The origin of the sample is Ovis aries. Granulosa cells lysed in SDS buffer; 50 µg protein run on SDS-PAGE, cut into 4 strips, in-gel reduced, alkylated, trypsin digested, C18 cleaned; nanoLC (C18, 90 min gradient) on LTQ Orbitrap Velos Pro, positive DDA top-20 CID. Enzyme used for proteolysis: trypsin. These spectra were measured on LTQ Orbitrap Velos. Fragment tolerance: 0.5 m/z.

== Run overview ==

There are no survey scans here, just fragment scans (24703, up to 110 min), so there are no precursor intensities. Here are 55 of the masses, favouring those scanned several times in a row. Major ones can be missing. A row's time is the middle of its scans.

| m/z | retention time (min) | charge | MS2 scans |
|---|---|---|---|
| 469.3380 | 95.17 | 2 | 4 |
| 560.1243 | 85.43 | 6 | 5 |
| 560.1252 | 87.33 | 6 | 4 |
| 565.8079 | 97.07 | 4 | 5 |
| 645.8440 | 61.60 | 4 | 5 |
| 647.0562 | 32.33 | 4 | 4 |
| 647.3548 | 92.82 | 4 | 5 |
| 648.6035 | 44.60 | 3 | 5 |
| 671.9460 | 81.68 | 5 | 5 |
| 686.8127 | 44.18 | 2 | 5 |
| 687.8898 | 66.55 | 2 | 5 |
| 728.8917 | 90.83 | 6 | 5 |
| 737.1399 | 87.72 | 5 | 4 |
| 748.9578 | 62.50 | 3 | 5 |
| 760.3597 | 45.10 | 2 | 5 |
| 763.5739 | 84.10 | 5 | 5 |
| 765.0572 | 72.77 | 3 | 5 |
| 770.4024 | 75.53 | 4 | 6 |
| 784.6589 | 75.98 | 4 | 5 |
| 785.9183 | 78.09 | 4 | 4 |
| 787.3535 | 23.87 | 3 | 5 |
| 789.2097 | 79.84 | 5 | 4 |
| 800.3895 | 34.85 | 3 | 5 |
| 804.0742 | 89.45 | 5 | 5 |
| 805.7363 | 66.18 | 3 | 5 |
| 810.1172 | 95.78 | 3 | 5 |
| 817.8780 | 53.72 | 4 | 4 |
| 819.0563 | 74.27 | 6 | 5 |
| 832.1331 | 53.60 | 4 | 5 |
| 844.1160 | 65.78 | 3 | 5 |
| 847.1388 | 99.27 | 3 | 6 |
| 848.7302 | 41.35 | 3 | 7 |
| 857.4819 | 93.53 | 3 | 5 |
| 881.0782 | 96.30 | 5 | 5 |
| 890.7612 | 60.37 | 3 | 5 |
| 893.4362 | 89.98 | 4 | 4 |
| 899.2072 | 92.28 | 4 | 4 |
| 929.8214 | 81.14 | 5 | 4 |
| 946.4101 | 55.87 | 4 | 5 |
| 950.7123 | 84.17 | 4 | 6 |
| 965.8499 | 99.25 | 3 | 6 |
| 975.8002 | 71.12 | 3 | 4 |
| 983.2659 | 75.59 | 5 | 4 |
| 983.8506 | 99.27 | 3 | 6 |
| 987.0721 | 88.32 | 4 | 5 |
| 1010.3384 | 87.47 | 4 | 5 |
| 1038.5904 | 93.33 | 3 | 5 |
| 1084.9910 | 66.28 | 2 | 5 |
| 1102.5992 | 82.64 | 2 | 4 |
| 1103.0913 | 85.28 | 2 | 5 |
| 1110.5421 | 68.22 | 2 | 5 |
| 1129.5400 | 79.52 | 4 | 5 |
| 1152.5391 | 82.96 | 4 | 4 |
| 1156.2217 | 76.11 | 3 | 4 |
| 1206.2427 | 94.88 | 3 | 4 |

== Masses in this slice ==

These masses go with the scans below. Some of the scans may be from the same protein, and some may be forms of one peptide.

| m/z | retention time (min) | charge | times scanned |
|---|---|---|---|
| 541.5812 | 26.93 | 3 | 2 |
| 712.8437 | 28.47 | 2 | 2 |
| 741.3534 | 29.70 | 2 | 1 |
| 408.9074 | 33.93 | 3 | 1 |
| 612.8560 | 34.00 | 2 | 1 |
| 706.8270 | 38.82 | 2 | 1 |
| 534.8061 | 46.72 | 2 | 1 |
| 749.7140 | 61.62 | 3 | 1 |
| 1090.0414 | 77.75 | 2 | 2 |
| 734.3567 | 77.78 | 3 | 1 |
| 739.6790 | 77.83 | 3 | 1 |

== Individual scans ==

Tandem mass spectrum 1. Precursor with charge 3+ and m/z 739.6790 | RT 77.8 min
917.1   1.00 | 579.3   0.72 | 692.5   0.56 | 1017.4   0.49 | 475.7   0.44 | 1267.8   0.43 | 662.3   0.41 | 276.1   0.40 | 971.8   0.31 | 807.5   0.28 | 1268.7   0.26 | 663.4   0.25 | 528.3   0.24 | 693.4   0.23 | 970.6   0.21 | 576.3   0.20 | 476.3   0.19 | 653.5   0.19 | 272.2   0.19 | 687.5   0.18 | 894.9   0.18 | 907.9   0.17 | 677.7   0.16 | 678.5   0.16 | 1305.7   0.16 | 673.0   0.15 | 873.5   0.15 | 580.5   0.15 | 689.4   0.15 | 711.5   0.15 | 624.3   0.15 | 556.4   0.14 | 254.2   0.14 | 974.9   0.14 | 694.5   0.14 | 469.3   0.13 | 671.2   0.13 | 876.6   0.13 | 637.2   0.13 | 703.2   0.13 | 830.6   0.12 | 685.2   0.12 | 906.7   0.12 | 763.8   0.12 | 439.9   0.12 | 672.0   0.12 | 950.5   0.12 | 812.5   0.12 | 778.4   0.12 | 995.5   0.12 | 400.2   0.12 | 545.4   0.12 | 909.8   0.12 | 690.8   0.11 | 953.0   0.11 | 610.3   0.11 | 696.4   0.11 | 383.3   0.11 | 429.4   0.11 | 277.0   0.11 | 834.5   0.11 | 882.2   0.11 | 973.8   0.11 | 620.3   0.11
Marked peaks: 276.1 [y2 +TR] | 579.3 [y5 +SSE] | 692.5 [y6 +I] | 807.5 [y7 +D] | 970.6 [y8 +Y] | 1267.8 [y11 +PAE] | 917.1 [y16 2+] | 973.8 [y17 2+ +L] | 1017.4 [y18 2+ +S] | 272.2 [b3 +LAS] | 950.5 [b9] | 624.3 [b12 2+ +PAE] | 763.8 [b14 2+ +YD] | 971.8 [b18 2+] | 254.2 [b3-H2O] | 580.5 [y5 isotope] | 693.4 [y6 isotope] | 1268.7 [y11 isotope]
Sequence: LASLPTTLDPAEYDISSETR with a calcium ion in place of two protons (+37.947 Da); the site is not settled, 40%

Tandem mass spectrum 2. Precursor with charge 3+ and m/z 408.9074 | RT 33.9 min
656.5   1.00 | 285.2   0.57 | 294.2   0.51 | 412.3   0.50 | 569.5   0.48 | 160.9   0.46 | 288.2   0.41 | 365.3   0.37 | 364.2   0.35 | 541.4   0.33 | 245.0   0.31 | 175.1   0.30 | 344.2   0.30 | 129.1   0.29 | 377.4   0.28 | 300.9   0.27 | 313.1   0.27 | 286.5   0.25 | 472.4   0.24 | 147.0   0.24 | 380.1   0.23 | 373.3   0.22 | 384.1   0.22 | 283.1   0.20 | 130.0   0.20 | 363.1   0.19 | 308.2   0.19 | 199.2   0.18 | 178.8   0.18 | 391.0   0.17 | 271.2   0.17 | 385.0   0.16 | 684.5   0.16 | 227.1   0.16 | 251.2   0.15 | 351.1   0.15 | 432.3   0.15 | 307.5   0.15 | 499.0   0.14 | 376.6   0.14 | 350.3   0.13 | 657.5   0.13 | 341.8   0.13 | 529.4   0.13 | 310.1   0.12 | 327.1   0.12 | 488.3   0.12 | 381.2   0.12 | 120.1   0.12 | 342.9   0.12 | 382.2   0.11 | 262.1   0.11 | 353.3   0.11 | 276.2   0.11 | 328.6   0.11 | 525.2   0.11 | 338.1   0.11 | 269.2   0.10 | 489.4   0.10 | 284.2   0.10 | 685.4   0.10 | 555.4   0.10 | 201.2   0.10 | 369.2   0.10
Marked peaks: 175.1 [y1 +R] | 288.2 [y2 +I] | 472.4 [y4 +AL] | 569.5 [y5 +P] | 684.5 [y6 +D] | 412.3 [b4] | 541.4 [b5 +E] | 656.5 [b6 +D] | 377.4 [b7 2+ +P] | 271.2 [b5 2+ or y2-NH3] | 285.2 [y5 2+ or a3] | 657.5 [b6 isotope]
Sequence: RGVVEDPALIR, 99%

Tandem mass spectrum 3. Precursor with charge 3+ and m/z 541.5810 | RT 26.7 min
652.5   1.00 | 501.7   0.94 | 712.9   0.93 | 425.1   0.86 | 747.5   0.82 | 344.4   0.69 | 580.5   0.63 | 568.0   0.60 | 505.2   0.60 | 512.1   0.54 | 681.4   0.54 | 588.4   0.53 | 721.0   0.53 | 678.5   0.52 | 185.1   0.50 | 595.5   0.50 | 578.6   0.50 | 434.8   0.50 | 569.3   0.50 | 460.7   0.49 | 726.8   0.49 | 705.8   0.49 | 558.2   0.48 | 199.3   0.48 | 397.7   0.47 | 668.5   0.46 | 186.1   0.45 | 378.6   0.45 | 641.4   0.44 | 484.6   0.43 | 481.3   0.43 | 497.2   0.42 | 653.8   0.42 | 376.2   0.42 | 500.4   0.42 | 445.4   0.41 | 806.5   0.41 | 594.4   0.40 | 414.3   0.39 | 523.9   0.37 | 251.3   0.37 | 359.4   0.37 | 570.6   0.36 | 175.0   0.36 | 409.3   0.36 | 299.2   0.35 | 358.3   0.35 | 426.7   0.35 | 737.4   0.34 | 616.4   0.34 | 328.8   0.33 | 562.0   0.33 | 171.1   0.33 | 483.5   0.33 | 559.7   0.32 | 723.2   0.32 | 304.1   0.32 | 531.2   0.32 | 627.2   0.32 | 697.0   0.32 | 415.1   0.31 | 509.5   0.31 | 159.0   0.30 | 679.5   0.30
Marked peaks: nothing assigned
Sequence: no confident match

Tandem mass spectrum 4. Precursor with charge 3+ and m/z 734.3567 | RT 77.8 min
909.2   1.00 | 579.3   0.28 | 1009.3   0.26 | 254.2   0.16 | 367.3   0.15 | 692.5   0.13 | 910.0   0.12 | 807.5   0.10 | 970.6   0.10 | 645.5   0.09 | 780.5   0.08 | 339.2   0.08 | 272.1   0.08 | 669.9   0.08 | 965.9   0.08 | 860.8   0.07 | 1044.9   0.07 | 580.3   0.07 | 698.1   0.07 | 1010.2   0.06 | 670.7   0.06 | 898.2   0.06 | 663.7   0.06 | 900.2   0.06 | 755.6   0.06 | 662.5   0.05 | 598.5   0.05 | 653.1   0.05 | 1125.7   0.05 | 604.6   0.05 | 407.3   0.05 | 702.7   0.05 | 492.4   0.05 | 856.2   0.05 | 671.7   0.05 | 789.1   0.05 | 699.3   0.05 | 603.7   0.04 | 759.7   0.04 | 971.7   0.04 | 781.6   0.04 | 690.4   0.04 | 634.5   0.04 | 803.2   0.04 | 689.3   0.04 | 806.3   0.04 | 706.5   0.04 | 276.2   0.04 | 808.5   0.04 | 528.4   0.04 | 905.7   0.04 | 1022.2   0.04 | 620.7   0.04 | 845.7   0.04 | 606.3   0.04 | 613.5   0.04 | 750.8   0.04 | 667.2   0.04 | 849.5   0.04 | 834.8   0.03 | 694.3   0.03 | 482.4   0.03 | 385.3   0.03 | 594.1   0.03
Marked peaks: 276.2 [y2 +TR] | 492.4 [y4 +SE] | 579.3 [y5 +S] | 692.5 [y6 +I] | 807.5 [y7 +D] | 970.6 [y8 +Y] | 634.5 [y11 2+ +PAE] | 909.2 [y16 2+] | 1009.3 [y18 2+ +SL] | 272.1 [b3 +LAS] | 385.3 [b4 +L] | 482.4 [b5 +P] | 254.2 [b3-H2O] | 367.3 [b4-H2O] | 780.5 [b8-NH3] | 580.3 [y5 isotope] | 781.6 [b8-NH3 isotope] | 808.5 [y7 isotope] | 971.7 [y8 isotope]
Sequence: LASLPTTLDPAEYDISSETR + a sodium ion in place of a proton (+21.982 Da) (site open), 90%

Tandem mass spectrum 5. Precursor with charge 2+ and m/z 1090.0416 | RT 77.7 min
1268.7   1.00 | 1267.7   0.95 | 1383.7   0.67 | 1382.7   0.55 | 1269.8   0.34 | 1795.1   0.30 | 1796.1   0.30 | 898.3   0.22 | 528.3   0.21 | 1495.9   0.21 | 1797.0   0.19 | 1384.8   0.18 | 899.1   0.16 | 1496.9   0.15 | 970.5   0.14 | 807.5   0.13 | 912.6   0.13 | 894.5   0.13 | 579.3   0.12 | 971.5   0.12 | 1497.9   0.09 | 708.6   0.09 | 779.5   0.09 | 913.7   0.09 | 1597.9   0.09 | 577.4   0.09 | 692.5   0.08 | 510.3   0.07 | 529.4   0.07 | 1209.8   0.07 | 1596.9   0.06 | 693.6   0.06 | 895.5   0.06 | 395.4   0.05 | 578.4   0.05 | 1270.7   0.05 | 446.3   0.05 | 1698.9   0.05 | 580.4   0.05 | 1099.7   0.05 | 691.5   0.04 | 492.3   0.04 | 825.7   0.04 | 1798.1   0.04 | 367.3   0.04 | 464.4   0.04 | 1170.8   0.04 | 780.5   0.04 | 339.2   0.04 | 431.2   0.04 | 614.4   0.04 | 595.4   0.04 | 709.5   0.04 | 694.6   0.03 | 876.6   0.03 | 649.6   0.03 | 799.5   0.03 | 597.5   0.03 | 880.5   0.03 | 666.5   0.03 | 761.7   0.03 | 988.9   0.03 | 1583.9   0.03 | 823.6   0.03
Compared with scan 4, this peptide measures about 21.98 Da lighter. The peaks in common include that scan's y4, y5, y6, y7 and y8. Shifted by that mass, divided by the ion's charge: that scan's y16 2+ to 898.3.
Marked peaks: 492.3 [y4] | 579.3 [y5 +S] | 692.5 [y6 +I] | 807.5 [y7 +D] | 970.5 [y8 +Y] | 1099.7 [y9 +E] | 1267.7 [y11 +PA] | 1382.7 [y12 +D] | 1495.9 [y13 +L] | 1596.9 [y14 +T] | 1795.1 [y16 +PT] | 898.3 [y16 2+] | 912.6 [b9] | 1209.8 [b12 +PAE] | 367.3 [b4-H2O] | 464.4 [b5-H2O] | 666.5 [b7-H2O] | 779.5 [b8-H2O] | 894.5 [b9-H2O] | 1583.9 [b15-NH3] | 580.4 [y5 isotope] | 913.7 [b9 isotope] | 1496.9 [y13 isotope] | 1796.1 [y16 isotope]
Sequence: LASLPTTLDPAEYDISSETR, 99%

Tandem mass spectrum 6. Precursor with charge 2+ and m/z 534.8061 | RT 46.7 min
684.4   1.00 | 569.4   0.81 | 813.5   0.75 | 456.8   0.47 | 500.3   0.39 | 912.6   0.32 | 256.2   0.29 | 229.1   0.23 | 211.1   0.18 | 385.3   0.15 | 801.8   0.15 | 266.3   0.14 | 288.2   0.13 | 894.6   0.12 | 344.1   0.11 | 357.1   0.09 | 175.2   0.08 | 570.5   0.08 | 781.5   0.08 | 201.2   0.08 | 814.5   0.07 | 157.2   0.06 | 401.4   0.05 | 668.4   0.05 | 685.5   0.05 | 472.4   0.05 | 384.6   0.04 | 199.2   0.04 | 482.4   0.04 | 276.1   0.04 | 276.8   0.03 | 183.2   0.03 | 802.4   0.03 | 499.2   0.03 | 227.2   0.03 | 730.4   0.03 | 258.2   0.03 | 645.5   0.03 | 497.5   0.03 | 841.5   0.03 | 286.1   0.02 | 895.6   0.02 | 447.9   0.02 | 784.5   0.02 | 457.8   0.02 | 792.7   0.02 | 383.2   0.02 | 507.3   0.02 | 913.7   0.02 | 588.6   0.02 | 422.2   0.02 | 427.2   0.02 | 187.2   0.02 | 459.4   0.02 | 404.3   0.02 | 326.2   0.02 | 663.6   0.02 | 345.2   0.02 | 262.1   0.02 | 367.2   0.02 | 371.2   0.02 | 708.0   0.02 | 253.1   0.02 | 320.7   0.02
Compared with scan 2, this peptide measures about 156.10 Da lighter. The peaks in common include that scan's y1, y2, y4, y5 and y6. Moved by the same mass: that scan's b4 to 256.2 (b3 here), b5 to 385.3 (b4 here), b6 to 500.3 (b5 here).
Marked peaks: 175.2 [y1 +R] | 288.2 [y2 +I] | 401.4 [y3 +L] | 472.4 [y4 +A] | 569.4 [y5 +P] | 684.4 [y6 +D] | 813.5 [y7 +E] | 912.6 [y8 +V] | 456.8 [y8 2+] | 256.2 [b3 +GVV] | 385.3 [b4 +E] | 500.3 [b5 +D] | 668.4 [b7 +PA] | 781.5 [b8 +L] | 367.2 [b4-H2O] | 482.4 [b5-H2O] | 357.1 [a4] | 894.6 [b9 or y8-H2O] | 570.5 [y5 isotope] | 685.5 [y6 isotope] | 814.5 [y7 isotope] | 913.7 [y8 isotope]
Sequence: GVVEDPALIR, 99%

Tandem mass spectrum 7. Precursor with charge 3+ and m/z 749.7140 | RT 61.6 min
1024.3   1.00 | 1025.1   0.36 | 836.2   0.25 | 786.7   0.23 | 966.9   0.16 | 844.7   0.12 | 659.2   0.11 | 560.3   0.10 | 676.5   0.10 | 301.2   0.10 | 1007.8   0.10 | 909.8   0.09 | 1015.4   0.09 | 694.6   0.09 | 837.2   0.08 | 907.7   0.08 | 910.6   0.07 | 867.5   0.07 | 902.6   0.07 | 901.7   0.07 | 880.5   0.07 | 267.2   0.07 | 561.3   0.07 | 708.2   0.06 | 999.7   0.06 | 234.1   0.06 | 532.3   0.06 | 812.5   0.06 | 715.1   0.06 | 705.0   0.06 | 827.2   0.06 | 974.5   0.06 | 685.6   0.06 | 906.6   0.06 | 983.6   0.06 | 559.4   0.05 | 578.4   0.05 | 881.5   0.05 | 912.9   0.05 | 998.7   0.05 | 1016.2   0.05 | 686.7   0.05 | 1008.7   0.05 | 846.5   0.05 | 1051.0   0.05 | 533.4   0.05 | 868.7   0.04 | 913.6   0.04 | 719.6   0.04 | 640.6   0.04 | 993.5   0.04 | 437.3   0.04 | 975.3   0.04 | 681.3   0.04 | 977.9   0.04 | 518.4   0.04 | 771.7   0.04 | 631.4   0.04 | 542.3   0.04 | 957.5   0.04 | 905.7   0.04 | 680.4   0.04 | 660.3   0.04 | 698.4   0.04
Marked peaks: 640.6 [y5] | 844.7 [y7 +FG] | 901.7 [y8 +G] | 659.2 [y12 2+] | 694.6 [y13 2+ +A] | 786.7 [y15 2+ +AL] | 836.2 [y16 2+ +V] | 909.8 [y17 2+ +F] | 966.9 [y18 2+ +N] | 1024.3 [y19 2+ +D] | 676.5 [b6] | 1007.8 [b19 2+] | 1015.4 [y19-H2O 2+] | 559.4 [b5-H2O] | 560.3 [b5-NH3]
Sequence: TVDNFVALATGEKGFGYKDSK, 99%

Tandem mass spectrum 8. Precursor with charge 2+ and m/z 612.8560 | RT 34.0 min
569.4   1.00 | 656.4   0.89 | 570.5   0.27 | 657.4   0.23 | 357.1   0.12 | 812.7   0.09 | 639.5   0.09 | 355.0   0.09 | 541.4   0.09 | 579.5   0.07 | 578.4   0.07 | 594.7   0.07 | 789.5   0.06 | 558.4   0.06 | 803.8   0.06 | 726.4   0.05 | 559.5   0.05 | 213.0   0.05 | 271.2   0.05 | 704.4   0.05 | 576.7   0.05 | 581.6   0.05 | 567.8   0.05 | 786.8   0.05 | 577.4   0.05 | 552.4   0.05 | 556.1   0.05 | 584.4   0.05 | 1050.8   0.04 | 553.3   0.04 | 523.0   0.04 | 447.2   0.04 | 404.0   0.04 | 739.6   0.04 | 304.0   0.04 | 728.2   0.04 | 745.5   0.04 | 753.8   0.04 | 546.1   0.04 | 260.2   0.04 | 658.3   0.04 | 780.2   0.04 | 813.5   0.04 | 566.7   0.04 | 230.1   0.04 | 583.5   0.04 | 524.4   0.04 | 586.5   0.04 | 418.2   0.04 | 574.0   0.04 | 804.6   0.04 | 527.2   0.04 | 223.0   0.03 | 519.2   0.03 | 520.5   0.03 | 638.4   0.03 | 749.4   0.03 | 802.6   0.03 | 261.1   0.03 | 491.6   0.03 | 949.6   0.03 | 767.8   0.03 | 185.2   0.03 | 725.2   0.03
Same neutral mass as scan 2, at another charge and at about the same time. Recurring here: scan 2's b5, b6 and y5.
Marked peaks: 569.4 [y5] | 541.4 [b5] | 656.4 [b6 +D] | 552.4 [y5-NH3] | 524.4 [b5-NH3] | 638.4 [b6-H2O] | 639.5 [b6-NH3] | 570.5 [y5 isotope] | 657.4 [b6 isotope]
Sequence: RGVVEDPALIR, 95%

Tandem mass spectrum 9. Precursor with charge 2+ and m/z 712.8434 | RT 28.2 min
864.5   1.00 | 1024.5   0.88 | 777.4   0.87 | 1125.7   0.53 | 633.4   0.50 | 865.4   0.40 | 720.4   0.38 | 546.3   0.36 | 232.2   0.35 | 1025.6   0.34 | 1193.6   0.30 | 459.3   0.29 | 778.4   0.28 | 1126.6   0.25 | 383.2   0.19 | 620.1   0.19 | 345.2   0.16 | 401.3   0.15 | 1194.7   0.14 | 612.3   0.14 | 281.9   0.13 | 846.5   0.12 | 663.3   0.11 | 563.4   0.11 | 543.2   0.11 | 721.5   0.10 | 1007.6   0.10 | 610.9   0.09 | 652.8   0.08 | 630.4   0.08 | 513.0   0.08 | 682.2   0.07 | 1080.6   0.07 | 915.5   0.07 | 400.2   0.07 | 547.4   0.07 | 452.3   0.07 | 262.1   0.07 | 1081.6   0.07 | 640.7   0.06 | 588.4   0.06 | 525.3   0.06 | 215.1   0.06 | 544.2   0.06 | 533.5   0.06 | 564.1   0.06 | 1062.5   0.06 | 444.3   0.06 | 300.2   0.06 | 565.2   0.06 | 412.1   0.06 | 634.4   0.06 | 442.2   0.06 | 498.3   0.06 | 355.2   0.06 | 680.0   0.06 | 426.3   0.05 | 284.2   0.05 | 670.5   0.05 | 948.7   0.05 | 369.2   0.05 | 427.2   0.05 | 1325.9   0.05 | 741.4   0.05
Marked peaks: 232.2 [y2 +GR] | 345.2 [y3 +I] | 459.3 [y4 +N] | 546.3 [y5 +S] | 633.4 [y6 +S] | 720.4 [y7 +S] | 777.4 [y8 +G] | 864.5 [y9 +S] | 1024.5 [y10 +C(cam)] | 1125.7 [y11 +T] | 563.4 [y11 2+] | 620.1 [y12 2+ +I] | 663.3 [y13 2+ +S] | 300.2 [b3 +VSI] | 401.3 [b4 +T] | 1080.6 [b11] | 1193.6 [b12 +I] | 215.1 [y2-NH3] | 442.2 [y4-NH3] | 610.9 [y12-H2O 2+] | 383.2 [b4-H2O] | 543.2 [b5-H2O] | 630.4 [b6-H2O] | 1062.5 [b11-H2O] | 533.5 [a5] | 547.4 [y5 isotope] | 634.4 [y6 isotope] | 721.5 [y7 isotope] | 778.4 [y8 isotope] | 865.4 [y9 isotope] | 1025.6 [y10 isotope] | 1126.6 [y11 isotope] | 1194.7 [b12 isotope]
Sequence: VSITC(cam)SGSSSNIGR, 99%

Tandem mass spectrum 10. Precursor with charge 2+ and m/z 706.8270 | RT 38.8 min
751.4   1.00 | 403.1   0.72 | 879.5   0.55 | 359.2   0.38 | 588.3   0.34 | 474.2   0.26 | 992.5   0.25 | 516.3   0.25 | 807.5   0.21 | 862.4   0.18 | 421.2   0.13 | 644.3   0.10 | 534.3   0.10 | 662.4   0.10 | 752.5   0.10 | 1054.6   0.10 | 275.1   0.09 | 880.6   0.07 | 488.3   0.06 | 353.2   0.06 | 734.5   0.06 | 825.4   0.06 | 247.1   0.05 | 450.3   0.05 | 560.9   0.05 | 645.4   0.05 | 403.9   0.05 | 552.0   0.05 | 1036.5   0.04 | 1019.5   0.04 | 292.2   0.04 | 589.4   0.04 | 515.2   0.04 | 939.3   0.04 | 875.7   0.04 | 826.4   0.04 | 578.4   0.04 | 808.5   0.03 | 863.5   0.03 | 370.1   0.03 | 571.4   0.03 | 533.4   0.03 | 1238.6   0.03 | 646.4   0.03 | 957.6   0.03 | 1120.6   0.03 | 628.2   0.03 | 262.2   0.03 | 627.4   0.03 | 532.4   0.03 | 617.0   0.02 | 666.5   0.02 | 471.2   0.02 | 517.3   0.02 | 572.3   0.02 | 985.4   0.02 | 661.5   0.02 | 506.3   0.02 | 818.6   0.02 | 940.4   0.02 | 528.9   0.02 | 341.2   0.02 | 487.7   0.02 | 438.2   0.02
Marked peaks: 262.2 [y2 +SR] | 359.2 [y3 +P] | 474.2 [y4 +D] | 588.3 [y5 +N] | 751.4 [y6 +Y] | 879.5 [y7 +Q] | 992.5 [y8 +L] | 1120.6 [y9 +Q] | 560.9 [y9 2+] | 421.2 [b3 +EYQ] | 534.3 [b4 +L] | 662.4 [b5 +Q] | 825.4 [b6 +Y] | 939.3 [b7 +N] | 1054.6 [b8 +D] | 1238.6 [b10 +PS] | 341.2 [y3-H2O] | 571.4 [y5-NH3] | 734.5 [y6-NH3] | 862.4 [y7-NH3] | 275.1 [b2-H2O] | 403.1 [b3-H2O] | 516.3 [b4-H2O] | 644.3 [b5-H2O] | 807.5 [b6-H2O] | 1036.5 [b8-H2O] | 506.3 [a4] | 589.4 [y5 isotope] | 752.5 [y6 isotope] | 826.4 [b6 isotope] | 863.5 [y7-NH3 isotope] | 880.6 [y7 isotope] | 940.4 [b7 isotope]
Sequence: EYQLQYNDPSR, 99%

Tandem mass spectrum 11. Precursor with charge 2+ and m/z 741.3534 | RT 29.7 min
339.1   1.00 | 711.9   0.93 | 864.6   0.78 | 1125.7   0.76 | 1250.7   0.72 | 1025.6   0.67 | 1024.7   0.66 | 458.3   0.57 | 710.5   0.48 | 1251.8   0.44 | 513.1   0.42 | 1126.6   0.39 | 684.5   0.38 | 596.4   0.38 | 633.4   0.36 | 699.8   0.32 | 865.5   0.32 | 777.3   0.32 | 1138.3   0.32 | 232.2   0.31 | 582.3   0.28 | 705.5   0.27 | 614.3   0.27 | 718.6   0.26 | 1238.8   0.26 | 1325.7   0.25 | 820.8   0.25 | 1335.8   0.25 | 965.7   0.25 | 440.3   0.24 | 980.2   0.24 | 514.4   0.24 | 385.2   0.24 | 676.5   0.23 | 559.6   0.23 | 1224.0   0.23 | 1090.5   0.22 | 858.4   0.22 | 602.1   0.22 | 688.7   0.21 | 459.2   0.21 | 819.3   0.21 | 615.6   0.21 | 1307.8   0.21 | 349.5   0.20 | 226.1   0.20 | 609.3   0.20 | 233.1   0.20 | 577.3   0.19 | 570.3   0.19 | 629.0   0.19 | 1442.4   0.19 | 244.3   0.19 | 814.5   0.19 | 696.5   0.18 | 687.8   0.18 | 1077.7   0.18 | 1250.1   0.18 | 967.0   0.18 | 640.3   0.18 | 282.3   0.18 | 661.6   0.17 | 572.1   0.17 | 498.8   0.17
Against scan 9, the neutral mass is about 57.02 Da heavier. Shared peaks include scan 9's y2, y6, y8, y9, y10 and y11. Shifted by that mass: that scan's b4 to 458.3, b12 to 1250.7.
Marked peaks: 232.2 [y2 +GR] | 633.4 [y6] | 777.3 [y8 +GS] | 864.6 [y9 +S] | 1024.7 [y10 +C(cam)] | 513.1 [y10 2+] | 1125.7 [y11 +T] | 1238.8 [y12 +I] | 1325.7 [y13 +S] | 244.3 [b2 +(cam)-VS] | 458.3 [b4 +IT] | 705.5 [b6 +C(cam)S] | 1250.7 [b12] | 1307.8 [b13 +G] | 226.1 [b2-H2O] | 440.3 [b4-H2O] | 865.5 [y9 isotope] | 1126.6 [y11 isotope] | 1251.8 [b12 isotope]
Sequence: (cam)-VSITC(cam)SGSSSNIGR, 90%

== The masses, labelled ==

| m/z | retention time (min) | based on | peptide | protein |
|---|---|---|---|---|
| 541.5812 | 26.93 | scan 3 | unlabelled | - |
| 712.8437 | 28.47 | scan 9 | VSITC(cam)SGSSSNIGR | Uncharacterized protein (A0AC11CP74) |
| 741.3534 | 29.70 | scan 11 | (cam)-VSITC(cam)SGSSSNIGR | Uncharacterized protein (A0AC11CP74) |
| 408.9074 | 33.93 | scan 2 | RGVVEDPALIR | NADH dehydrogenase [ubiquinone] 1 beta subcomplex subunit 4 (A0A6P3E071) |
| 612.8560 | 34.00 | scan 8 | RGVVEDPALIR | NADH dehydrogenase [ubiquinone] 1 beta subcomplex subunit 4 (A0A6P3E071) |
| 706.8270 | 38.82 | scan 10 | EYQLQYNDPSR | NADH dehydrogenase [ubiquinone] 1 beta subcomplex subunit 4 (A0A6P3E071) |
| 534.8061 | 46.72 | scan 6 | GVVEDPALIR | NADH dehydrogenase [ubiquinone] 1 beta subcomplex subunit 4 (A0A6P3E071) |
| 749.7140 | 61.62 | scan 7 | TVDNFVALATGEKGFGYKDSK | PPIB |
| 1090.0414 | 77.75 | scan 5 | LASLPTTLDPAEYDISSETR | NADH dehydrogenase [ubiquinone] 1 beta subcomplex subunit 4 (A0A6P3E071) |
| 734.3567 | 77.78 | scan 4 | LASLPTTLDPAEYDISSETR with a sodium ion in place of a proton (+21.982 Da); the site is not settled | NADH dehydrogenase [ubiquinone] 1 beta subcomplex subunit 4 (A0A6P3E071) |
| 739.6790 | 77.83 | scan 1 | LASLPTTLDPAEYDISSETR and a calcium ion in place of two protons (+37.947 Da), position not fixed by the fragments (only a guess) | NADH dehydrogenase [ubiquinone] 1 beta subcomplex subunit 4 (A0A6P3E071), if the peptide is right |

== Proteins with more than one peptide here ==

- Scans 2, 4, 5, 6, 8 and 10: 4 peptides of NADH dehydrogenase [ubiquinone] 1 beta subcomplex subunit 4 (JEQ12_001402, A0A6P3E071). These scans cover residues 11-30 and 46-67 of its 129 residues. Scan 1 may belong here too.